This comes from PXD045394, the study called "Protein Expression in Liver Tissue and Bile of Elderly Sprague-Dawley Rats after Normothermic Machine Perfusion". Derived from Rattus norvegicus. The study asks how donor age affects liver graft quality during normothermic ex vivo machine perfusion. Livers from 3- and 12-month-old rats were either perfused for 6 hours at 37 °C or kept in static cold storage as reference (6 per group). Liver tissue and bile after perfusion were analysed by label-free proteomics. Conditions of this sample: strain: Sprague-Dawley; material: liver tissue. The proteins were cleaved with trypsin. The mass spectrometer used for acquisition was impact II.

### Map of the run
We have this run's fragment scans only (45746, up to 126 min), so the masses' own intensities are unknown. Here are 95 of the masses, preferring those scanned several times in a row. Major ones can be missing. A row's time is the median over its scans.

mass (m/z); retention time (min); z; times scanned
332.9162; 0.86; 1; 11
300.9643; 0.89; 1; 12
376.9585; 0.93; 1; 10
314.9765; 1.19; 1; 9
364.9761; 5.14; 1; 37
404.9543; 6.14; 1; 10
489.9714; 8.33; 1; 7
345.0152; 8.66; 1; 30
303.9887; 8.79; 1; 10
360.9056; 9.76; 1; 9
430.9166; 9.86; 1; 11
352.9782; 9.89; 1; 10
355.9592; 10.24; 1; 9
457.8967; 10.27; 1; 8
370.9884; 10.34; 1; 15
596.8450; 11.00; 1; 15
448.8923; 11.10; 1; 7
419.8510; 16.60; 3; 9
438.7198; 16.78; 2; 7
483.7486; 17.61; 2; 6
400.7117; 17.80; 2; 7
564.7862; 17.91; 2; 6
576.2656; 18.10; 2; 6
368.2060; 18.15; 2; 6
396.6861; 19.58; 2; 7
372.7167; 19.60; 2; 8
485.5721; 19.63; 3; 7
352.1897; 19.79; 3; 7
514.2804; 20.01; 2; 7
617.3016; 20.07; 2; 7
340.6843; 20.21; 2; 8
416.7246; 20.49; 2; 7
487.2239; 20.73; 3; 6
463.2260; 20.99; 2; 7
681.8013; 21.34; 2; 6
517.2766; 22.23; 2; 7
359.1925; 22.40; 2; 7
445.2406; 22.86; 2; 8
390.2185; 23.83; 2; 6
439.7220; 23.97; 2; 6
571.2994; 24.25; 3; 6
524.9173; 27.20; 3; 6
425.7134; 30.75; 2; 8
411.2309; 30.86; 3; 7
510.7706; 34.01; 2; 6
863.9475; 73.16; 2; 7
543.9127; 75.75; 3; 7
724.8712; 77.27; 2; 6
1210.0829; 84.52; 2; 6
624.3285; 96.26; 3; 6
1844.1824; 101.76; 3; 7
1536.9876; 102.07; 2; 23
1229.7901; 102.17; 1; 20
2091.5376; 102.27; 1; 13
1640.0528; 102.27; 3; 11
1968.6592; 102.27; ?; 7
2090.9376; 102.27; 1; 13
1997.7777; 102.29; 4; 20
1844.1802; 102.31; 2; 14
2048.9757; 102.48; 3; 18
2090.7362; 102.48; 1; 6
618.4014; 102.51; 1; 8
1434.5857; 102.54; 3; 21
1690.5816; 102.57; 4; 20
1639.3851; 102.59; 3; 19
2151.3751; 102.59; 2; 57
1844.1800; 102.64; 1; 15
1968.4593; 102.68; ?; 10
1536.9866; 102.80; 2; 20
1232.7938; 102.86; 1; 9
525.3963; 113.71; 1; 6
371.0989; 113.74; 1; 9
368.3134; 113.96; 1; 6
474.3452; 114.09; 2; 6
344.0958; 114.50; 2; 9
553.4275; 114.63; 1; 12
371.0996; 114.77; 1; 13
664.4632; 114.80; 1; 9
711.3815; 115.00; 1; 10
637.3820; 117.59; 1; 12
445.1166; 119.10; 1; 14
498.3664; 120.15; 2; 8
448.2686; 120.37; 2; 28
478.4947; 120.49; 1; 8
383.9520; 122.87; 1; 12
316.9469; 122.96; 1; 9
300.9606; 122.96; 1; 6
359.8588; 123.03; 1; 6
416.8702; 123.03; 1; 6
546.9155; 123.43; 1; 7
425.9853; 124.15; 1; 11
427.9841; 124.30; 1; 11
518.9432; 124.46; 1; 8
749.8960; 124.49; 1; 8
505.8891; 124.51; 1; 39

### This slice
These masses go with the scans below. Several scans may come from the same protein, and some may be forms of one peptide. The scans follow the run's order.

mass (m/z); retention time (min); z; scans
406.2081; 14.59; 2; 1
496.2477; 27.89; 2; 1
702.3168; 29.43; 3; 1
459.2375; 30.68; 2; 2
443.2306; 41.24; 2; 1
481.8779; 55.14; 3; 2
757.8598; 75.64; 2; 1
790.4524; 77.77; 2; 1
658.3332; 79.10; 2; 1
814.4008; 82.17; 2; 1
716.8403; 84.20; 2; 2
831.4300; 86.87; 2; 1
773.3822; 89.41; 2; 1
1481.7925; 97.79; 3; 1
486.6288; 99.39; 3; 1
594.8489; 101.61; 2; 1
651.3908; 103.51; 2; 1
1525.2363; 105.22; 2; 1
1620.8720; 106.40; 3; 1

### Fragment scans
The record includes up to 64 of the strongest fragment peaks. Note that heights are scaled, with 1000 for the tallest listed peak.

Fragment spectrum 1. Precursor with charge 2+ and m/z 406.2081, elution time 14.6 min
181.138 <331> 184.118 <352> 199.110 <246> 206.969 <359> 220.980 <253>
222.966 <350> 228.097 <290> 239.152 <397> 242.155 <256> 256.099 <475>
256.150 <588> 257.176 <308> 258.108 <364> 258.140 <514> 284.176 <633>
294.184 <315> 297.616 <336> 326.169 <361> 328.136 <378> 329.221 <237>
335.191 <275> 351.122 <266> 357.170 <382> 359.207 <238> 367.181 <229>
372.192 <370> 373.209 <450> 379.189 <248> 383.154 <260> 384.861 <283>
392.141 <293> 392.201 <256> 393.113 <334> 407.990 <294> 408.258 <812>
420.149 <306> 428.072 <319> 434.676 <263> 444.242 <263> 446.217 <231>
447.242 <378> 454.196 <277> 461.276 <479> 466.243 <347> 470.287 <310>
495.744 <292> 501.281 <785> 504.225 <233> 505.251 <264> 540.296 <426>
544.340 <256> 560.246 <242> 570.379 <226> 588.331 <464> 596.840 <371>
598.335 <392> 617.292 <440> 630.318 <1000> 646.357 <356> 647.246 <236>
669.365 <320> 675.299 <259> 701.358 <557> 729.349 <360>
Best candidate: unknown

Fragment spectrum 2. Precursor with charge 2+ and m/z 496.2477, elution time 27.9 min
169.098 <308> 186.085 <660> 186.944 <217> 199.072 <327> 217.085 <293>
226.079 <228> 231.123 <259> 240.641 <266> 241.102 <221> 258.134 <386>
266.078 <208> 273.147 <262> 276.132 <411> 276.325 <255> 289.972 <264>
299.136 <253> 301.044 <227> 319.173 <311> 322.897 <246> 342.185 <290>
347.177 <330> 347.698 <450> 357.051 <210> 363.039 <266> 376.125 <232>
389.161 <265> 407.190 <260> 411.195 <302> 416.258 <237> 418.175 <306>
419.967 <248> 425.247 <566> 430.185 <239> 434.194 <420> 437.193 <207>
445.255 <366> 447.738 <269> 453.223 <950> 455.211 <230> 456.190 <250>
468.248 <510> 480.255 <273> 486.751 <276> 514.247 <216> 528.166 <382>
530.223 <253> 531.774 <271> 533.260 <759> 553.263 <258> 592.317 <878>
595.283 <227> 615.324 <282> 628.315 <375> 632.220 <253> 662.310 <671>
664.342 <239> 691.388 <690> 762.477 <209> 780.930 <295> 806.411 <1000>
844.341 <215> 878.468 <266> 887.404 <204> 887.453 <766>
Best candidate: NADVFQAAR - 95%
Annotated peaks:
169.098 <308> [none] 186.085 <660> [b2] 186.944 <217> [none] 199.072 <327> [none] 217.085 <293> [none]
226.079 <228> [none] 231.123 <259> [none] 240.641 <266> [none] 241.102 <221> [none] 258.134 <386> [none]
266.078 <208> [none] 273.147 <262> [none] 276.132 <411> [none] 276.325 <255> [none] 289.972 <264> [none]
299.136 <253> [none] 301.044 <227> [none] 319.173 <311> [none] 322.897 <246> [none] 342.185 <290> [none]
347.177 <330> [none] 347.698 <450> [none] 357.051 <210> [none] 363.039 <266> [none] 376.125 <232> [none]
389.161 <265> [none] 407.190 <260> [none] 411.195 <302> [none] 416.258 <237> [none] 418.175 <306> [none]
419.967 <248> [none] 425.247 <566> [none] 430.185 <239> [none] 434.194 <420> [none] 437.193 <207> [none]
445.255 <366> [y4] 447.738 <269> [none] 453.223 <950> [none] 455.211 <230> [none] 456.190 <250> [none]
468.248 <510> [none] 480.255 <273> [none] 486.751 <276> [none] 514.247 <216> [none] 528.166 <382> [none]
530.223 <253> [b5-NH3] 531.774 <271> [none] 533.260 <759> [none] 553.263 <258> [none] 592.317 <878> [y5]
595.283 <227> [none] 615.324 <282> [none] 628.315 <375> [none] 632.220 <253> [none] 662.310 <671> [none]
664.342 <239> [none] 691.388 <690> [y6] 762.477 <209> [none] 780.930 <295> [none] 806.411 <1000> [y7]
844.341 <215> [none] 878.468 <266> [none] 887.404 <204> [none] 887.453 <766> [none]

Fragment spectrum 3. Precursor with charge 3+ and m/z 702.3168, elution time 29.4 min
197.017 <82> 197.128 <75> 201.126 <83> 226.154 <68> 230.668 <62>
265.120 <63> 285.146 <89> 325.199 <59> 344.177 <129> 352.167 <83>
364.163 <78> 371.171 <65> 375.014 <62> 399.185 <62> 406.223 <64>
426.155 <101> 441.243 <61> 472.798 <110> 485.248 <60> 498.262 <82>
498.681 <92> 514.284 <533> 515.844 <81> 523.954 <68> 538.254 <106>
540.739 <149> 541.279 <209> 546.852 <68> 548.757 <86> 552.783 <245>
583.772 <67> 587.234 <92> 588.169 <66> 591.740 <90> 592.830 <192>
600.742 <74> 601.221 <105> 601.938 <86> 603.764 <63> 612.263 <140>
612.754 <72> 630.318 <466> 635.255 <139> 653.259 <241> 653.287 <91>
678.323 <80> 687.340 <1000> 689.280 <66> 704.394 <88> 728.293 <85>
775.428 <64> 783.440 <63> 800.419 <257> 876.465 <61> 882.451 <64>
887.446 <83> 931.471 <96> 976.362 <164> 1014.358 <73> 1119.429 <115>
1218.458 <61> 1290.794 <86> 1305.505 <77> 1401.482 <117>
Best candidate: SSSGSEHSTDGSVSLGDGPVSR - 60%
Annotated peaks:
197.017 <82> [none] 197.128 <75> [none] 201.126 <83> [none] 226.154 <68> [none] 230.668 <62> [none]
265.120 <63> [none] 285.146 <89> [none] 325.199 <59> [none] 344.177 <129> [y7++] 352.167 <83> [none]
364.163 <78> [none] 371.171 <65> [none] 375.014 <62> [none] 399.185 <62> [none] 406.223 <64> [none]
426.155 <101> [none] 441.243 <61> [y4-NH3] 472.798 <110> [none] 485.248 <60> [y10-NH3++] 498.262 <82> [y5-NH3]
498.681 <92> [none] 514.284 <533> [none] 515.844 <81> [none] 523.954 <68> [none] 538.254 <106> [none]
540.739 <149> [none] 541.279 <209> [none] 546.852 <68> [none] 548.757 <86> [none] 552.783 <245> [none]
583.772 <67> [none] 587.234 <92> [none] 588.169 <66> [none] 591.740 <90> [none] 592.830 <192> [none]
600.742 <74> [b13-H2O++] 601.221 <105> [none] 601.938 <86> [none] 603.764 <63> [none] 612.263 <140> [none]
612.754 <72> [none] 630.318 <466> [y6] 635.255 <139> [none] 653.259 <241> [b14++] 653.287 <91> [none]
678.323 <80> [none] 687.340 <1000> [y7] 689.280 <66> [none] 704.394 <88> [none] 728.293 <85> [none]
775.428 <64> [none] 783.440 <63> [none] 800.419 <257> [y8] 876.465 <61> [none] 882.451 <64> [none]
887.446 <83> [y9] 931.471 <96> [none] 976.362 <164> [none] 1014.358 <73> [b11-H2O] 1119.429 <115> [b12]
1218.458 <61> [none] 1290.794 <86> [none] 1305.505 <77> [b14] 1401.482 <117> [none]

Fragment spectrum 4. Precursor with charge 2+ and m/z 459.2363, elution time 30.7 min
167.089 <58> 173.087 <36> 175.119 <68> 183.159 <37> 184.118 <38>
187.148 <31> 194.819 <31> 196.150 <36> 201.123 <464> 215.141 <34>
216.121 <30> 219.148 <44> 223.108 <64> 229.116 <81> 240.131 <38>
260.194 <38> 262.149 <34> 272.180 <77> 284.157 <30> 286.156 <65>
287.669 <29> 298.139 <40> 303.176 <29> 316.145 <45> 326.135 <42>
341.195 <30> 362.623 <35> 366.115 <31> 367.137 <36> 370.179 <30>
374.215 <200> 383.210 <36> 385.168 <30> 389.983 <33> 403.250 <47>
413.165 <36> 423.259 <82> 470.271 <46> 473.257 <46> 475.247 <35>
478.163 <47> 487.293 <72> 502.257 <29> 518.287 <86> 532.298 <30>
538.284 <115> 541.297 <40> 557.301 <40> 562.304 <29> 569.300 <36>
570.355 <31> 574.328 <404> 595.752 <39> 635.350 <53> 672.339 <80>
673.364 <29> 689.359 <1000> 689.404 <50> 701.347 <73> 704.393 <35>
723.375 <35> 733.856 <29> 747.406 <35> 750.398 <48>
Best candidate: DIDSLAQR - 99%
Annotated peaks:
167.089 <58> [none] 173.087 <36> [none] 175.119 <68> [y1] 183.159 <37> [none] 184.118 <38> [none]
187.148 <31> [none] 194.819 <31> [none] 196.150 <36> [none] 201.123 <464> [a2] 215.141 <34> [none]
216.121 <30> [none] 219.148 <44> [none] 223.108 <64> [none] 229.116 <81> [b2] 240.131 <38> [none]
260.194 <38> [none] 262.149 <34> [none] 272.180 <77> [none] 284.157 <30> [none] 286.156 <65> [y2-NH3]
287.669 <29> [y5++] 298.139 <40> [none] 303.176 <29> [y2] 316.145 <45> [a3] 326.135 <42> [b3-H2O]
341.195 <30> [none] 362.623 <35> [none] 366.115 <31> [none] 367.137 <36> [none] 370.179 <30> [none]
374.215 <200> [y3] 383.210 <36> [none] 385.168 <30> [none] 389.983 <33> [none] 403.250 <47> [none]
413.165 <36> [b4-H2O] 423.259 <82> [none] 470.271 <46> [y4-NH3] 473.257 <46> [none] 475.247 <35> [none]
478.163 <47> [none] 487.293 <72> [y4] 502.257 <29> [none] 518.287 <86> [none] 532.298 <30> [none]
538.284 <115> [none] 541.297 <40> [none] 557.301 <40> [y5-NH3] 562.304 <29> [none] 569.300 <36> [none]
570.355 <31> [none] 574.328 <404> [y5] 595.752 <39> [none] 635.350 <53> [none] 672.339 <80> [y6-NH3]
673.364 <29> [none] 689.359 <1000> [y6] 689.404 <50> [none] 701.347 <73> [none] 704.393 <35> [none]
723.375 <35> [none] 733.856 <29> [none] 747.406 <35> [none] 750.398 <48> [none]

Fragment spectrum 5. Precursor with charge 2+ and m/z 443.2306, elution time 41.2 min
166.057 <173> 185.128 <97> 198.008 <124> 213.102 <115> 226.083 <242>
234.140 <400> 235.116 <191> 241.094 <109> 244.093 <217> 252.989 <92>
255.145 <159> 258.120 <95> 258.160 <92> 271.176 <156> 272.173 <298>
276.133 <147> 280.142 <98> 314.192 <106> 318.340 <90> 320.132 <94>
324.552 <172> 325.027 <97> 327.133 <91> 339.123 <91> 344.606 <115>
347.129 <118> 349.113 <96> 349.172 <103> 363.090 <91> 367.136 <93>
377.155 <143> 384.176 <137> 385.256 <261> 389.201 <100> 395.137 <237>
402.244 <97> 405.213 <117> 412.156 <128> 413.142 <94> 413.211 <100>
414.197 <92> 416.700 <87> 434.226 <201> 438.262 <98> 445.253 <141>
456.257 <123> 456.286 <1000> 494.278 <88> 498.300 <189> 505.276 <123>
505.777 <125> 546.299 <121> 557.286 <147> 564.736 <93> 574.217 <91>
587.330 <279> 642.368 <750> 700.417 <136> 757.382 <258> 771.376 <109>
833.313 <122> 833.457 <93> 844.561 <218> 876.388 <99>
Best candidate: QDWAIPR - 95%
Annotated peaks:
166.057 <173> [none] 185.128 <97> [none] 198.008 <124> [none] 213.102 <115> [none] 226.083 <242> [b2-H2O]
234.140 <400> [none] 235.116 <191> [none] 241.094 <109> [none] 244.093 <217> [b2] 252.989 <92> [none]
255.145 <159> [y2-NH3] 258.120 <95> [none] 258.160 <92> [none] 271.176 <156> [none] 272.173 <298> [y2]
276.133 <147> [none] 280.142 <98> [none] 314.192 <106> [none] 318.340 <90> [none] 320.132 <94> [none]
324.552 <172> [none] 325.027 <97> [none] 327.133 <91> [none] 339.123 <91> [none] 344.606 <115> [none]
347.129 <118> [none] 349.113 <96> [none] 349.172 <103> [none] 363.090 <91> [none] 367.136 <93> [none]
377.155 <143> [none] 384.176 <137> [none] 385.256 <261> [y3] 389.201 <100> [none] 395.137 <237> [none]
402.244 <97> [none] 405.213 <117> [none] 412.156 <128> [b3-H2O] 413.142 <94> [b3-NH3] 413.211 <100> [none]
414.197 <92> [none] 416.700 <87> [none] 434.226 <201> [prec-H2O++] 438.262 <98> [none] 445.253 <141> [none]
456.257 <123> [none] 456.286 <1000> [y4] 494.278 <88> [none] 498.300 <189> [none] 505.276 <123> [none]
505.777 <125> [none] 546.299 <121> [none] 557.286 <147> [none] 564.736 <93> [none] 574.217 <91> [none]
587.330 <279> [none] 642.368 <750> [y5] 700.417 <136> [none] 757.382 <258> [none] 771.376 <109> [none]
833.313 <122> [none] 833.457 <93> [none] 844.561 <218> [none] 876.388 <99> [none]

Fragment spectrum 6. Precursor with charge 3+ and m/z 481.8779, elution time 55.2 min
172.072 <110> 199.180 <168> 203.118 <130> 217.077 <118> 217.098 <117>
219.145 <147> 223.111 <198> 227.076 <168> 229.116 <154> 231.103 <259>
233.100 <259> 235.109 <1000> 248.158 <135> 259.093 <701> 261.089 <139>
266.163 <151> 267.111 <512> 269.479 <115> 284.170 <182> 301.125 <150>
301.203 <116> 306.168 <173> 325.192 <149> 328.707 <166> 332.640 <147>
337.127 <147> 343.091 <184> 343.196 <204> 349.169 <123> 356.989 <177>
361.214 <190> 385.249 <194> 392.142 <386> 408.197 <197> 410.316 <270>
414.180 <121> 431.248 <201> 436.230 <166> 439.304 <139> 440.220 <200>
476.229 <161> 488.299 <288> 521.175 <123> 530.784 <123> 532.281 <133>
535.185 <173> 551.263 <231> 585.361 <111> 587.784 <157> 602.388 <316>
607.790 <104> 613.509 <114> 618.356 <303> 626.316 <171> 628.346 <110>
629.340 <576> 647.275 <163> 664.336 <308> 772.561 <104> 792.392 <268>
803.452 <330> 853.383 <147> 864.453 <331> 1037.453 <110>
Best candidate: DFEEMYPTFHK - 99%
Annotated peaks:
172.072 <110> [none] 199.180 <168> [none] 203.118 <130> [none] 217.077 <118> [none] 217.098 <117> [none]
219.145 <147> [none] 223.111 <198> [none] 227.076 <168> [none] 229.116 <154> [none] 231.103 <259> [none]
233.100 <259> [none] 235.109 <1000> [a2] 248.158 <135> [none] 259.093 <701> [none] 261.089 <139> [none]
266.163 <151> [none] 267.111 <512> [none] 269.479 <115> [none] 284.170 <182> [y2] 301.125 <150> [none]
301.203 <116> [none] 306.168 <173> [y5-H2O++] 325.192 <149> [none] 328.707 <166> [none] 332.640 <147> [none]
337.127 <147> [none] 343.091 <184> [none] 343.196 <204> [none] 349.169 <123> [none] 356.989 <177> [none]
361.214 <190> [none] 385.249 <194> [none] 392.142 <386> [b3] 408.197 <197> [none] 410.316 <270> [none]
414.180 <121> [none] 431.248 <201> [y3] 436.230 <166> [none] 439.304 <139> [none] 440.220 <200> [none]
476.229 <161> [none] 488.299 <288> [none] 521.175 <123> [b4] 530.784 <123> [none] 532.281 <133> [y4]
535.185 <173> [none] 551.263 <231> [none] 585.361 <111> [none] 587.784 <157> [none] 602.388 <316> [none]
607.790 <104> [none] 613.509 <114> [none] 618.356 <303> [none] 626.316 <171> [none] 628.346 <110> [none]
629.340 <576> [y5] 647.275 <163> [none] 664.336 <308> [none] 772.561 <104> [none] 792.392 <268> [y6]
803.452 <330> [none] 853.383 <147> [none] 864.453 <331> [none] 1037.453 <110> [none]

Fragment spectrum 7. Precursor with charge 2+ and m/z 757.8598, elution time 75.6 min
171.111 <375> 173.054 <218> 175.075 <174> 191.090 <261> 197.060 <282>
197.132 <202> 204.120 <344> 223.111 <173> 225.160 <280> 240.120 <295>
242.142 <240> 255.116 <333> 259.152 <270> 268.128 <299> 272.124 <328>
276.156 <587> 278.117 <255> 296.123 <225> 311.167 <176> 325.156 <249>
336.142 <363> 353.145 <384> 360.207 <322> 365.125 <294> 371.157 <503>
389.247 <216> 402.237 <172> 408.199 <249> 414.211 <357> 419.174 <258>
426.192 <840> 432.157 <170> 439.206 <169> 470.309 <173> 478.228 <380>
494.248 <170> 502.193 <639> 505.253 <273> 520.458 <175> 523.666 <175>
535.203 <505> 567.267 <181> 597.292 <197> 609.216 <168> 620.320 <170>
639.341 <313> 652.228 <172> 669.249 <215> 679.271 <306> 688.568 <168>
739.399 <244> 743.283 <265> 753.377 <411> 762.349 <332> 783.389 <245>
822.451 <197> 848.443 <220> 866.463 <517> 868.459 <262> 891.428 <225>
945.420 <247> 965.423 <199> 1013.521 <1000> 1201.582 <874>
Best candidate: DPTGMFLNSYLEK - 99%
Annotated peaks:
171.111 <375> [none] 173.054 <218> [none] 175.075 <174> [none] 191.090 <261> [none] 197.060 <282> [none]
197.132 <202> [none] 204.120 <344> [none] 223.111 <173> [none] 225.160 <280> [none] 240.120 <295> [none]
242.142 <240> [none] 255.116 <333> [none] 259.152 <270> [none] 268.128 <299> [none] 272.124 <328> [none]
276.156 <587> [y2] 278.117 <255> [none] 296.123 <225> [b3-H2O] 311.167 <176> [none] 325.156 <249> [none]
336.142 <363> [none] 353.145 <384> [b4-H2O] 360.207 <322> [none] 365.125 <294> [none] 371.157 <503> [b4]
389.247 <216> [y3] 402.237 <172> [none] 408.199 <249> [none] 414.211 <357> [none] 419.174 <258> [none]
426.192 <840> [none] 432.157 <170> [none] 439.206 <169> [none] 470.309 <173> [none] 478.228 <380> [LNSY internal]
494.248 <170> [none] 502.193 <639> [b5] 505.253 <273> [none] 520.458 <175> [none] 523.666 <175> [none]
535.203 <505> [none] 567.267 <181> [none] 597.292 <197> [none] 609.216 <168> [none] 620.320 <170> [none]
639.341 <313> [y5] 652.228 <172> [none] 669.249 <215> [none] 679.271 <306> [none] 688.568 <168> [none]
739.399 <244> [none] 743.283 <265> [none] 753.377 <411> [y6] 762.349 <332> [b7] 783.389 <245> [none]
822.451 <197> [none] 848.443 <220> [y7-H2O] 866.463 <517> [y7] 868.459 <262> [none] 891.428 <225> [none]
945.420 <247> [b9-H2O] 965.423 <199> [none] 1013.521 <1000> [y8] 1201.582 <874> [y10]

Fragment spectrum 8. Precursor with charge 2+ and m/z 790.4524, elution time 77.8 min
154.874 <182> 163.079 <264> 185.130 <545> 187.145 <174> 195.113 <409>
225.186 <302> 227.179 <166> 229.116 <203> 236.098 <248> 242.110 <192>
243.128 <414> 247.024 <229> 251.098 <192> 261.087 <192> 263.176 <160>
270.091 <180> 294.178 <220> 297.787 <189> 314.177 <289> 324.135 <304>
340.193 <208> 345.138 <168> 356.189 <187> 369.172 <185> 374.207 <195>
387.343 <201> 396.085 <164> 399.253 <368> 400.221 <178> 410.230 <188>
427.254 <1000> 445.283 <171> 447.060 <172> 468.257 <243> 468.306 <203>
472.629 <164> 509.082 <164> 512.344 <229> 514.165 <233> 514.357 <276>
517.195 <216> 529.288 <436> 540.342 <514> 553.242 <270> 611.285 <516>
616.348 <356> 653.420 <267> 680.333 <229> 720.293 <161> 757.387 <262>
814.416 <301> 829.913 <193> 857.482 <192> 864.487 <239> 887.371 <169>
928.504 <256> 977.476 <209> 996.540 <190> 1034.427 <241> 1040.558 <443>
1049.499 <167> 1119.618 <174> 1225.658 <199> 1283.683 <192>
Best candidate: IALELLIGNNPEVGK - 99%
Annotated peaks:
154.874 <182> [none] 163.079 <264> [none] 185.130 <545> [b2] 187.145 <174> [none] 195.113 <409> [none]
225.186 <302> [none] 227.179 <166> [none] 229.116 <203> [none] 236.098 <248> [none] 242.110 <192> [none]
243.128 <414> [none] 247.024 <229> [none] 251.098 <192> [none] 261.087 <192> [none] 263.176 <160> [none]
270.091 <180> [none] 294.178 <220> [none] 297.787 <189> [none] 314.177 <289> [none] 324.135 <304> [none]
340.193 <208> [none] 345.138 <168> [none] 356.189 <187> [none] 369.172 <185> [none] 374.207 <195> [none]
387.343 <201> [none] 396.085 <164> [none] 399.253 <368> [none] 400.221 <178> [none] 410.230 <188> [none]
427.254 <1000> [b4] 445.283 <171> [none] 447.060 <172> [none] 468.257 <243> [none] 468.306 <203> [none]
472.629 <164> [none] 509.082 <164> [none] 512.344 <229> [a5] 514.165 <233> [none] 514.357 <276> [none]
517.195 <216> [none] 529.288 <436> [y5] 540.342 <514> [b5] 553.242 <270> [none] 611.285 <516> [none]
616.348 <356> [none] 653.420 <267> [b6] 680.333 <229> [none] 720.293 <161> [none] 757.387 <262> [y7]
814.416 <301> [y8] 829.913 <193> [none] 857.482 <192> [none] 864.487 <239> [none] 887.371 <169> [none]
928.504 <256> [none] 977.476 <209> [none] 996.540 <190> [none] 1034.427 <241> [none] 1040.558 <443> [y10]
1049.499 <167> [none] 1119.618 <174> [none] 1225.658 <199> [none] 1283.683 <192> [none]

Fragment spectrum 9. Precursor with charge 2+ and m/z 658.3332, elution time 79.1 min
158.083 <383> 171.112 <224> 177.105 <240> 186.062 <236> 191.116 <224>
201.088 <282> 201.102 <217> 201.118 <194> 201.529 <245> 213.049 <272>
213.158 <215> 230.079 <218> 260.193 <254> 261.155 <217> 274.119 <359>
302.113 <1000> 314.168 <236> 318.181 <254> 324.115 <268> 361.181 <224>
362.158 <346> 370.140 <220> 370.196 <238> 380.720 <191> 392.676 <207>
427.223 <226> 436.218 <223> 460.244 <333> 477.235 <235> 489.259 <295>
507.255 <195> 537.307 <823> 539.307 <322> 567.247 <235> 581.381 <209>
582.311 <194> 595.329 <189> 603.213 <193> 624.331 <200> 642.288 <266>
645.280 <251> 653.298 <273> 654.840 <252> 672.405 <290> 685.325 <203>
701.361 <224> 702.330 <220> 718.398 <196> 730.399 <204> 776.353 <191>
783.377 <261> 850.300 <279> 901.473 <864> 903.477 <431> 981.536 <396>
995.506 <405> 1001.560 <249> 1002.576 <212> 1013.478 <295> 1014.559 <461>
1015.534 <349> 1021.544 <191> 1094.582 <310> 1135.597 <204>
Best candidate: DWINDVLVGER - 99%
Annotated peaks:
158.083 <383> [none] 171.112 <224> [none] 177.105 <240> [none] 186.062 <236> [none] 191.116 <224> [none]
201.088 <282> [none] 201.102 <217> [none] 201.118 <194> [none] 201.529 <245> [none] 213.049 <272> [none]
213.158 <215> [none] 230.079 <218> [none] 260.193 <254> [none] 261.155 <217> [none] 274.119 <359> [a2]
302.113 <1000> [b2] 314.168 <236> [none] 318.181 <254> [none] 324.115 <268> [none] 361.181 <224> [y3]
362.158 <346> [none] 370.140 <220> [none] 370.196 <238> [none] 380.720 <191> [none] 392.676 <207> [none]
427.223 <226> [none] 436.218 <223> [none] 460.244 <333> [y4] 477.235 <235> [none] 489.259 <295> [none]
507.255 <195> [none] 537.307 <823> [none] 539.307 <322> [none] 567.247 <235> [none] 581.381 <209> [none]
582.311 <194> [none] 595.329 <189> [none] 603.213 <193> [none] 624.331 <200> [none] 642.288 <266> [none]
645.280 <251> [none] 653.298 <273> [none] 654.840 <252> [none] 672.405 <290> [y6] 685.325 <203> [none]
701.361 <224> [none] 702.330 <220> [none] 718.398 <196> [none] 730.399 <204> [none] 776.353 <191> [none]
783.377 <261> [none] 850.300 <279> [none] 901.473 <864> [y8] 903.477 <431> [none] 981.536 <396> [none]
995.506 <405> [none] 1001.560 <249> [none] 1002.576 <212> [none] 1013.478 <295> [none] 1014.559 <461> [y9]
1015.534 <349> [none] 1021.544 <191> [none] 1094.582 <310> [none] 1135.597 <204> [none]

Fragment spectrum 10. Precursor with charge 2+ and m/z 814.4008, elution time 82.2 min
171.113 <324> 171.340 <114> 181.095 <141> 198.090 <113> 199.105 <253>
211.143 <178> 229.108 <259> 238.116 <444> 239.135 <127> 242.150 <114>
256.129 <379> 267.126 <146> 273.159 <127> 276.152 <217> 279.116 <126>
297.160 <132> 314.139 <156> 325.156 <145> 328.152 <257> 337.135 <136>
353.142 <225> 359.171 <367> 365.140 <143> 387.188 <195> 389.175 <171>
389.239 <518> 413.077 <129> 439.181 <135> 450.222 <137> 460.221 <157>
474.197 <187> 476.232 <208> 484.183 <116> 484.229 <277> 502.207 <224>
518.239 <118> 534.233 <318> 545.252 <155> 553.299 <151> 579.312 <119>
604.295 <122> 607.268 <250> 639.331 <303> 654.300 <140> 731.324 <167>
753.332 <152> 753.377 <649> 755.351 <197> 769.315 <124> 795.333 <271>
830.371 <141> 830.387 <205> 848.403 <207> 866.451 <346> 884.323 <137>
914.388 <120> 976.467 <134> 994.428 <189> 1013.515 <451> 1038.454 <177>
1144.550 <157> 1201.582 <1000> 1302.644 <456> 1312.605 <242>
Relative to scan 7, this peptide measures about 113.08 Da heavier. The peaks in common include that scan's y2, y3, y5, y6, y7, y8 and y10. Moved by the same mass: scan 7's b4 to 484.229 (b5 here).
Best candidate: LDPTGMFLNSYLEK - 99%
Annotated peaks:
171.113 <324> [none] 171.340 <114> [none] 181.095 <141> [none] 198.090 <113> [none] 199.105 <253> [none]
211.143 <178> [none] 229.108 <259> [none] 238.116 <444> [PTG-H2O internal] 239.135 <127> [none] 242.150 <114> [none]
256.129 <379> [PTG internal] 267.126 <146> [none] 273.159 <127> [none] 276.152 <217> [y2] 279.116 <126> [none]
297.160 <132> [none] 314.139 <156> [none] 325.156 <145> [none] 328.152 <257> [none] 337.135 <136> [none]
353.142 <225> [none] 359.171 <367> [none] 365.140 <143> [NSY internal] 387.188 <195> [none] 389.175 <171> [none]
389.239 <518> [y3] 413.077 <129> [none] 439.181 <135> [none] 450.222 <137> [none] 460.221 <157> [none]
474.197 <187> [none] 476.232 <208> [none] 484.183 <116> [none] 484.229 <277> [b5] 502.207 <224> [none]
518.239 <118> [none] 534.233 <318> [PTGMF internal] 545.252 <155> [none] 553.299 <151> [none] 579.312 <119> [none]
604.295 <122> [none] 607.268 <250> [none] 639.331 <303> [y5] 654.300 <140> [none] 731.324 <167> [none]
753.332 <152> [none] 753.377 <649> [y6] 755.351 <197> [none] 769.315 <124> [none] 795.333 <271> [none]
830.371 <141> [none] 830.387 <205> [none] 848.403 <207> [none] 866.451 <346> [y7] 884.323 <137> [none]
914.388 <120> [none] 976.467 <134> [none] 994.428 <189> [none] 1013.515 <451> [y8] 1038.454 <177> [none]
1144.550 <157> [y9] 1201.582 <1000> [y10] 1302.644 <456> [y11] 1312.605 <242> [none]

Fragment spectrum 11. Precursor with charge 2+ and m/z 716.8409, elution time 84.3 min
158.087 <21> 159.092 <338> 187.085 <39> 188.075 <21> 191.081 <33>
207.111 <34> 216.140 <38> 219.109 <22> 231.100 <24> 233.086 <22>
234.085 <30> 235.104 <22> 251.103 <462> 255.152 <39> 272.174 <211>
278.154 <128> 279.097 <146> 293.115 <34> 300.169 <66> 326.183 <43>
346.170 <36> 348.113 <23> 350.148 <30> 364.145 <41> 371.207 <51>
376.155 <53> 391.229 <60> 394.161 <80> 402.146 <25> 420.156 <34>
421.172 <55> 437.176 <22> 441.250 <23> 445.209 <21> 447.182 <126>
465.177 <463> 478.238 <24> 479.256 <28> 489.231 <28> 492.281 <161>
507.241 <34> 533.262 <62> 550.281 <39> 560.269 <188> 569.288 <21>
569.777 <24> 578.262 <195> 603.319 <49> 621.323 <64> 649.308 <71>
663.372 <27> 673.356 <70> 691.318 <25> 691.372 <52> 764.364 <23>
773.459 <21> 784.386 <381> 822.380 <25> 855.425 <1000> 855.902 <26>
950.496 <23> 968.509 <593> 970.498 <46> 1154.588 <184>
Best candidate: DYWLAYETIMK - 99%
Annotated peaks:
158.087 <21> [none] 159.092 <338> [Imm-W] 187.085 <39> [none] 188.075 <21> [none] 191.081 <33> [none]
207.111 <34> [none] 216.140 <38> [none] 219.109 <22> [none] 231.100 <24> [none] 233.086 <22> [none]
234.085 <30> [none] 235.104 <22> [none] 251.103 <462> [a2] 255.152 <39> [none] 272.174 <211> [WL-CO internal]
278.154 <128> [y2] 279.097 <146> [b2] 293.115 <34> [YE internal] 300.169 <66> [WL internal] 326.183 <43> [none]
346.170 <36> [none] 348.113 <23> [none] 350.148 <30> [YW internal] 364.145 <41> [none] 371.207 <51> [WLA internal]
376.155 <53> [none] 391.229 <60> [none] 394.161 <80> [YET internal] 402.146 <25> [none] 420.156 <34> [none]
421.172 <55> [none] 437.176 <22> [a3] 441.250 <23> [none] 445.209 <21> [none] 447.182 <126> [none]
465.177 <463> [b3] 478.238 <24> [none] 479.256 <28> [none] 489.231 <28> [none] 492.281 <161> [y4]
507.241 <34> [YETI internal] 533.262 <62> [none] 550.281 <39> [none] 560.269 <188> [none] 569.288 <21> [y9-NH3++]
569.777 <24> [none] 578.262 <195> [b4] 603.319 <49> [y5-H2O] 621.323 <64> [y5] 649.308 <71> [b5]
663.372 <27> [none] 673.356 <70> [none] 691.318 <25> [none] 691.372 <52> [none] 764.364 <23> [none]
773.459 <21> [none] 784.386 <381> [y6] 822.380 <25> [none] 855.425 <1000> [y7] 855.902 <26> [none]
950.496 <23> [y8-H2O] 968.509 <593> [y8] 970.498 <46> [none] 1154.588 <184> [y9]

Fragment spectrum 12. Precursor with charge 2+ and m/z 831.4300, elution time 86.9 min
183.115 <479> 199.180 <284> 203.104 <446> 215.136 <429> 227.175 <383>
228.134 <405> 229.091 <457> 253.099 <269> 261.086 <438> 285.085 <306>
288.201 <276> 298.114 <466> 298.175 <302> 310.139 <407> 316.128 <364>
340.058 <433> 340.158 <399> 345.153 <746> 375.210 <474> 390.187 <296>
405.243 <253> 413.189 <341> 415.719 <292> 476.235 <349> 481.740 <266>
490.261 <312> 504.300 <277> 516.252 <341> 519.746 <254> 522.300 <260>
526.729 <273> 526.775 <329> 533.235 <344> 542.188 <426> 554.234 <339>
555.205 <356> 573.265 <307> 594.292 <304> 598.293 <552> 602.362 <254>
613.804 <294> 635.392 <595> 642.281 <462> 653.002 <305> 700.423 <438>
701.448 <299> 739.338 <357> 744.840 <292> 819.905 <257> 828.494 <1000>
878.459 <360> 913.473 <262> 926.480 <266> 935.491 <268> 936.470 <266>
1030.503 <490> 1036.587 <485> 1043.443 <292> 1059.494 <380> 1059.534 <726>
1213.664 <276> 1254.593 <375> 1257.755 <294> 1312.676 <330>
Best candidate: not identified

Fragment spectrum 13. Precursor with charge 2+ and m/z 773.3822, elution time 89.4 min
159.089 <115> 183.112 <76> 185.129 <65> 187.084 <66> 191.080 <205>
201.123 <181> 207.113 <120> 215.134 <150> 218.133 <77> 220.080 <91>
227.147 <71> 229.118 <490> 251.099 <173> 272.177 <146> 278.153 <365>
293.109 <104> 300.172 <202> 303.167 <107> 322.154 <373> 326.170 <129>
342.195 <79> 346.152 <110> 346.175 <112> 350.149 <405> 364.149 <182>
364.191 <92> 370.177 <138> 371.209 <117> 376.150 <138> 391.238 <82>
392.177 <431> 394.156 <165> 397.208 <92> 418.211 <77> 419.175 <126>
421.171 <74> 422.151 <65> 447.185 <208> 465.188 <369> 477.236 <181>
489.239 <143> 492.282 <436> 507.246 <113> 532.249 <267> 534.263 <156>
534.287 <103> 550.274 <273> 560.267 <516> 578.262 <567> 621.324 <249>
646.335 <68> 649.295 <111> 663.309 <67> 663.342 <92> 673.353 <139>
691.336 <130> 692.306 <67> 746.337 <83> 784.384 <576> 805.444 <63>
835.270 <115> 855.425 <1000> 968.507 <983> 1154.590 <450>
Against scan 11, this peptide measures about 113.08 Da heavier. Recurring here: scan 11's y2, y4, y5, y6, y7, y8 and y9. Shifted by that mass: that scan's b2 to 392.177 (b3 here), b3 to 578.262 (b4 here), b4 to 691.336 (b5 here).
Best candidate: LDYWLAYETIMK - 99%
Annotated peaks:
159.089 <115> [Imm-W] 183.112 <76> [none] 185.129 <65> [LA internal] 187.084 <66> [none] 191.080 <205> [none]
201.123 <181> [a2] 207.113 <120> [none] 215.134 <150> [none] 218.133 <77> [none] 220.080 <91> [none]
227.147 <71> [none] 229.118 <490> [b2] 251.099 <173> [none] 272.177 <146> [WL-CO internal] 278.153 <365> [y2]
293.109 <104> [none] 300.172 <202> [WL internal] 303.167 <107> [none] 322.154 <373> [YW-CO internal] 326.170 <129> [none]
342.195 <79> [none] 346.152 <110> [none] 346.175 <112> [TIM internal] 350.149 <405> [YW internal] 364.149 <182> [AYE internal]
364.191 <92> [a3] 370.177 <138> [none] 371.209 <117> [WLA internal] 376.150 <138> [none] 391.238 <82> [y3]
392.177 <431> [b3] 394.156 <165> [none] 397.208 <92> [none] 418.211 <77> [none] 419.175 <126> [none]
421.171 <74> [none] 422.151 <65> [none] 447.185 <208> [none] 465.188 <369> [none] 477.236 <181> [LAYE internal]
489.239 <143> [none] 492.282 <436> [y4] 507.246 <113> [YETI internal] 532.249 <267> [none] 534.263 <156> [none]
534.287 <103> [none] 550.274 <273> [none] 560.267 <516> [none] 578.262 <567> [b4] 621.324 <249> [y5]
646.335 <68> [none] 649.295 <111> [none] 663.309 <67> [none] 663.342 <92> [none] 673.353 <139> [none]
691.336 <130> [b5] 692.306 <67> [none] 746.337 <83> [none] 784.384 <576> [y6] 805.444 <63> [none]
835.270 <115> [none] 855.425 <1000> [y7] 968.507 <983> [y8] 1154.590 <450> [y9]

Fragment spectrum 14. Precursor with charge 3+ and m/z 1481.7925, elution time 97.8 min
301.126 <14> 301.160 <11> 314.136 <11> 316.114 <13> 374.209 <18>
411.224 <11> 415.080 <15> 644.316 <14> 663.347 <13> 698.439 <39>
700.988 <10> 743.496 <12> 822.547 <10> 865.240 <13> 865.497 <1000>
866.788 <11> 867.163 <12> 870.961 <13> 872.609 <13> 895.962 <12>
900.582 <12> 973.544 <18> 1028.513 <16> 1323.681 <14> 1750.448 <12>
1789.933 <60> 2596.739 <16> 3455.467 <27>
Best candidate: unknown

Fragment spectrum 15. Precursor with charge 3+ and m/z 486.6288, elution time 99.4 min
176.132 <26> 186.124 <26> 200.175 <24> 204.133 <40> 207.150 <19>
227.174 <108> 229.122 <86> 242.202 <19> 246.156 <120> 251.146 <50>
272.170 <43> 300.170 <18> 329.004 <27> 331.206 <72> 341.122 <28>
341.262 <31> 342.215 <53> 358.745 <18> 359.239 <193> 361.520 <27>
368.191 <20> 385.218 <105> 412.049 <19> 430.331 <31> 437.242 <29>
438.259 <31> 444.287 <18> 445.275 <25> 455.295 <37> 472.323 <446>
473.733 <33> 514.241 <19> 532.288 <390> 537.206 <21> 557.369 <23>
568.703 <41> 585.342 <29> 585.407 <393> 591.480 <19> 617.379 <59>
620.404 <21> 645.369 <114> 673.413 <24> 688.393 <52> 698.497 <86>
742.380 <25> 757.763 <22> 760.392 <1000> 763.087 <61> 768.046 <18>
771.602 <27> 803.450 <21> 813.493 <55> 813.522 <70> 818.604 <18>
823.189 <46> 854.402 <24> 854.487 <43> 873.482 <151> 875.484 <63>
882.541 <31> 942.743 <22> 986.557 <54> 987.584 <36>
Best candidate: RLDFLDILLLAR - 99%
Annotated peaks:
176.132 <26> [none] 186.124 <26> [none] 200.175 <24> [none] 204.133 <40> [none] 207.150 <19> [none]
227.174 <108> [IL internal] 229.122 <86> [none] 242.202 <19> [a2] 246.156 <120> [y2] 251.146 <50> [none]
272.170 <43> [none] 300.170 <18> [none] 329.004 <27> [none] 331.206 <72> [none] 341.122 <28> [none]
341.262 <31> [none] 342.215 <53> [y3-NH3] 358.745 <18> [none] 359.239 <193> [y3] 361.520 <27> [none]
368.191 <20> [b3-NH3] 385.218 <105> [b3] 412.049 <19> [none] 430.331 <31> [none] 437.242 <29> [b7++]
438.259 <31> [none] 444.287 <18> [none] 445.275 <25> [none] 455.295 <37> [y4-NH3] 472.323 <446> [y4]
473.733 <33> [none] 514.241 <19> [none] 532.288 <390> [b4] 537.206 <21> [none] 557.369 <23> [none]
568.703 <41> [none] 585.342 <29> [none] 585.407 <393> [y5] 591.480 <19> [none] 617.379 <59> [a5]
620.404 <21> [none] 645.369 <114> [b5] 673.413 <24> [none] 688.393 <52> [none] 698.497 <86> [y6]
742.380 <25> [b6-H2O] 757.763 <22> [none] 760.392 <1000> [b6] 763.087 <61> [none] 768.046 <18> [none]
771.602 <27> [none] 803.450 <21> [none] 813.493 <55> [none] 813.522 <70> [y7] 818.604 <18> [none]
823.189 <46> [none] 854.402 <24> [none] 854.487 <43> [none] 873.482 <151> [b7] 875.484 <63> [none]
882.541 <31> [none] 942.743 <22> [none] 986.557 <54> [b8] 987.584 <36> [none]

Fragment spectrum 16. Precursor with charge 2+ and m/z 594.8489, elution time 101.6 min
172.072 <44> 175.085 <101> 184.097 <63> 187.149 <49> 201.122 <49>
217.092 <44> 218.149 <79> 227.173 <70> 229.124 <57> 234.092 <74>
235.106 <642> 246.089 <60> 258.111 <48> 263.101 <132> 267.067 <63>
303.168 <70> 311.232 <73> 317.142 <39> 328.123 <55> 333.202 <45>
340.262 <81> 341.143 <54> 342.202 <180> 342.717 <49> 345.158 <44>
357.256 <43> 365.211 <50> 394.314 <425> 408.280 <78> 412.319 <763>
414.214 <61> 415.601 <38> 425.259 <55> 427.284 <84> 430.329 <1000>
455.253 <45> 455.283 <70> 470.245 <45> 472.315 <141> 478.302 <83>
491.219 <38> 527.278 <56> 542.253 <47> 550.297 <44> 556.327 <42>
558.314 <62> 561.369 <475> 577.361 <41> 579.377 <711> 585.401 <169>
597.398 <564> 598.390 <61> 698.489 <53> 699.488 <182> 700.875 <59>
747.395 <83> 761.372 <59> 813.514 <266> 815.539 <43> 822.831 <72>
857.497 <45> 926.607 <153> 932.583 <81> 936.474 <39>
Compared with scan 15, the neutral mass is about 269.18 Da lighter. Recurring here: that scan's y4, y5, y6 and y7. Shifted by that mass: that scan's b4 to 263.101 (b2 here), b6 to 491.219 (b4 here).
Best candidate: DFLDILLLAR - 80%
Annotated peaks:
172.072 <44> [none] 175.085 <101> [none] 184.097 <63> [none] 187.149 <49> [none] 201.122 <49> [none]
217.092 <44> [none] 218.149 <79> [none] 227.173 <70> [none] 229.124 <57> [y2-NH3] 234.092 <74> [none]
235.106 <642> [a2] 246.089 <60> [none] 258.111 <48> [none] 263.101 <132> [b2] 267.067 <63> [none]
303.168 <70> [none] 311.232 <73> [none] 317.142 <39> [none] 328.123 <55> [none] 333.202 <45> [none]
340.262 <81> [none] 341.143 <54> [none] 342.202 <180> [none] 342.717 <49> [none] 345.158 <44> [none]
357.256 <43> [none] 365.211 <50> [none] 394.314 <425> [none] 408.280 <78> [none] 412.319 <763> [none]
414.214 <61> [none] 415.601 <38> [none] 425.259 <55> [none] 427.284 <84> [none] 430.329 <1000> [none]
455.253 <45> [none] 455.283 <70> [y8-NH3++] 470.245 <45> [none] 472.315 <141> [y4] 478.302 <83> [none]
491.219 <38> [b4] 527.278 <56> [none] 542.253 <47> [none] 550.297 <44> [none] 556.327 <42> [none]
558.314 <62> [none] 561.369 <475> [none] 577.361 <41> [none] 579.377 <711> [none] 585.401 <169> [y5]
597.398 <564> [none] 598.390 <61> [none] 698.489 <53> [y6] 699.488 <182> [none] 700.875 <59> [none]
747.395 <83> [none] 761.372 <59> [none] 813.514 <266> [y7] 815.539 <43> [none] 822.831 <72> [none]
857.497 <45> [none] 926.607 <153> [y8] 932.583 <81> [none] 936.474 <39> [none]

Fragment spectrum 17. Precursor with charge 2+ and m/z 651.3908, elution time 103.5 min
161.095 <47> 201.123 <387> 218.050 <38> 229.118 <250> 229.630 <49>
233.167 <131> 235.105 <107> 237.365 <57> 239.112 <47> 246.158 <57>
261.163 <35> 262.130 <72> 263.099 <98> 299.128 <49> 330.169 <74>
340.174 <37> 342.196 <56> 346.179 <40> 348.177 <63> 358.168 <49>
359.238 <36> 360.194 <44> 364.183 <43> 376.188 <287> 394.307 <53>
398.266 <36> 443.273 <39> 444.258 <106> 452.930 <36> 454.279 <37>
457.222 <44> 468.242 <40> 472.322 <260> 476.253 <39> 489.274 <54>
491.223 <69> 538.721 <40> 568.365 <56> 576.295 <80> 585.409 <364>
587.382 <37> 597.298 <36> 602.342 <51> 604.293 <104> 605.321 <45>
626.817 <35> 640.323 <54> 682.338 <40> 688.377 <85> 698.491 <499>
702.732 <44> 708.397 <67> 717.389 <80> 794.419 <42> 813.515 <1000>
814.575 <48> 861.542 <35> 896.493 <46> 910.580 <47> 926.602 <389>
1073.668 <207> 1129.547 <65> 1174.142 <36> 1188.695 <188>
Compared with scan 15, the neutral mass is about 156.10 Da lighter. Recurring here: scan 15's y2, y3, y4, y5, y6 and y7. Shifted by that mass: scan 15's b3 to 229.118 (b2 here), b4 to 376.188 (b3 here), b5 to 489.274 (b4 here), b6 to 604.293 (b5 here), b7 to 717.389 (b6 here).
Best candidate: LDFLDILLLAR - 99%
Annotated peaks:
161.095 <47> [none] 201.123 <387> [a2] 218.050 <38> [none] 229.118 <250> [b2] 229.630 <49> [none]
233.167 <131> [none] 235.105 <107> [none] 237.365 <57> [none] 239.112 <47> [none] 246.158 <57> [y2]
261.163 <35> [none] 262.130 <72> [none] 263.099 <98> [none] 299.128 <49> [none] 330.169 <74> [none]
340.174 <37> [none] 342.196 <56> [none] 346.179 <40> [none] 348.177 <63> [none] 358.168 <49> [none]
359.238 <36> [y3] 360.194 <44> [none] 364.183 <43> [none] 376.188 <287> [b3] 394.307 <53> [none]
398.266 <36> [none] 443.273 <39> [none] 444.258 <106> [none] 452.930 <36> [none] 454.279 <37> [none]
457.222 <44> [none] 468.242 <40> [none] 472.322 <260> [y4] 476.253 <39> [none] 489.274 <54> [b4]
491.223 <69> [none] 538.721 <40> [none] 568.365 <56> [none] 576.295 <80> [none] 585.409 <364> [y5]
587.382 <37> [none] 597.298 <36> [none] 602.342 <51> [none] 604.293 <104> [b5] 605.321 <45> [none]
626.817 <35> [none] 640.323 <54> [none] 682.338 <40> [none] 688.377 <85> [none] 698.491 <499> [y6]
702.732 <44> [none] 708.397 <67> [none] 717.389 <80> [b6] 794.419 <42> [none] 813.515 <1000> [y7]
814.575 <48> [none] 861.542 <35> [none] 896.493 <46> [none] 910.580 <47> [none] 926.602 <389> [y8]
1073.668 <207> [y9] 1129.547 <65> [none] 1174.142 <36> [none] 1188.695 <188> [y10]

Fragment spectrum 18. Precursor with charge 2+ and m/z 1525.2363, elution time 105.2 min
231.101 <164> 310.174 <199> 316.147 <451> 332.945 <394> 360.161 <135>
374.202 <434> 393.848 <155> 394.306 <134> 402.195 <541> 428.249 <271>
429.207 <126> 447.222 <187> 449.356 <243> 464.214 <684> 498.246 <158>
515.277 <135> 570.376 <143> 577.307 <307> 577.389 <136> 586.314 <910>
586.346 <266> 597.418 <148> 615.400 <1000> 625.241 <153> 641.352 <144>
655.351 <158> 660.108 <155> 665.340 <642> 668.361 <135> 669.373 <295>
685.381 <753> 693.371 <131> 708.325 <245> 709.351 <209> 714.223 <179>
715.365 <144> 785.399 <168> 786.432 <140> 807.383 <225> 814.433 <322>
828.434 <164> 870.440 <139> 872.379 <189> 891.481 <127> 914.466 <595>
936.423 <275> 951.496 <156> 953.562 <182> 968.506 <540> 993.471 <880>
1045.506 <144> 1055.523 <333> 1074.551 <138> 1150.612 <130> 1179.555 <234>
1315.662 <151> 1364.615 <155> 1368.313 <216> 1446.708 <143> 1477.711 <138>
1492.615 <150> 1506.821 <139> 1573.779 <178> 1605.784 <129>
Best candidate: SSNLLAVETASLEEQLQGWGEVMLMADK - 90%
Annotated peaks:
231.101 <164> [none] 310.174 <199> [none] 316.147 <451> [y3-NH3] 332.945 <394> [none] 360.161 <135> [none]
374.202 <434> [a4] 393.848 <155> [none] 394.306 <134> [none] 402.195 <541> [b4] 428.249 <271> [SNLL internal]
429.207 <126> [none] 447.222 <187> [none] 449.356 <243> [none] 464.214 <684> [y4] 498.246 <158> [b5-NH3]
515.277 <135> [b5] 570.376 <143> [none] 577.307 <307> [y5] 577.389 <136> [none] 586.314 <910> [b6]
586.346 <266> [none] 597.418 <148> [none] 615.400 <1000> [none] 625.241 <153> [none] 641.352 <144> [none]
655.351 <158> [none] 660.108 <155> [none] 665.340 <642> [none] 668.361 <135> [b7-NH3] 669.373 <295> [none]
685.381 <753> [b7] 693.371 <131> [none] 708.325 <245> [y6] 709.351 <209> [none] 714.223 <179> [none]
715.365 <144> [none] 785.399 <168> [none] 786.432 <140> [a8] 807.383 <225> [none] 814.433 <322> [b8]
828.434 <164> [none] 870.440 <139> [none] 872.379 <189> [none] 891.481 <127> [none] 914.466 <595> [none]
936.423 <275> [none] 951.496 <156> [none] 953.562 <182> [none] 968.506 <540> [b10-H2O] 993.471 <880> [y9]
1045.506 <144> [none] 1055.523 <333> [b11-H2O] 1074.551 <138> [none] 1150.612 <130> [none] 1179.555 <234> [y10]
1315.662 <151> [b13] 1364.615 <155> [y12] 1368.313 <216> [none] 1446.708 <143> [none] 1477.711 <138> [y13]
1492.615 <150> [none] 1506.821 <139> [none] 1573.779 <178> [none] 1605.784 <129> [y14]

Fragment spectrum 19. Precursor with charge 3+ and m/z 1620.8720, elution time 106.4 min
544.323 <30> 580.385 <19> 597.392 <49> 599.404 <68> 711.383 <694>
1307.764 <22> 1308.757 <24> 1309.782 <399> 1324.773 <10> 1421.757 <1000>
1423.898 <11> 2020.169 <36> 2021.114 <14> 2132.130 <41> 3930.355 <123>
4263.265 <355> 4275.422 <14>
Best candidate: no confident match

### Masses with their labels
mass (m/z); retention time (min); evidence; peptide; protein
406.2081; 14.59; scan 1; no label; -
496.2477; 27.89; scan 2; NADVFQAAR; Gulo
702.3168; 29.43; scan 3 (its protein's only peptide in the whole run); SSSGSEHSTDGSVSLGDGPVSR (uncertain); Larp4, if the peptide is right (rests on one peptide)
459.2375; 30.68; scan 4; DIDSLAQR; Lman1
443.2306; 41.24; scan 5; QDWAIPR; Gulo
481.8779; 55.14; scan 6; DFEEMYPTFHK; Gulo
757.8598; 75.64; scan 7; DPTGMFLNSYLEK; Gulo
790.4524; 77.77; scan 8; IALELLIGNNPEVGK; Tgm1
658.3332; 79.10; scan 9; DWINDVLVGER; Parva
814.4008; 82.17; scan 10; LDPTGMFLNSYLEK; Gulo
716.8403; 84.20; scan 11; DYWLAYETIMK; Gulo
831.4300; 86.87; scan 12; no label; -
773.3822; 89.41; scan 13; LDYWLAYETIMK; Gulo
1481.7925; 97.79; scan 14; no label; -
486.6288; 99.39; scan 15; RLDFLDILLLAR; Cyp4a10
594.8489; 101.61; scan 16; DFLDILLLAR (uncertain); Cyp4a10, if the peptide is right
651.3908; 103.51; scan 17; LDFLDILLLAR; Cyp4a10
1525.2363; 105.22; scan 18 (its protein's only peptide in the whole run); SSNLLAVETASLEEQLQGWGEVMLMADK; Arl6ip1 (rests on one peptide)
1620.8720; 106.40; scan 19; no label; -

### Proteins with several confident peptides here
- Scans 2, 5, 6, 7, 10, 11 and 13: 7 peptides of L-gulonolactone oxidase (Gulo, P10867). These scans cover residues 160-168, 307-313, 377-388, 406-416 and 424-437 of its 440 residues.
- Scans 15 and 17: 2 peptides of Cytochrome P450 4A10 (Cyp4a10, P08516). These scans cover residues 287-298 of its 509 residues. Scan 16 may belong here too.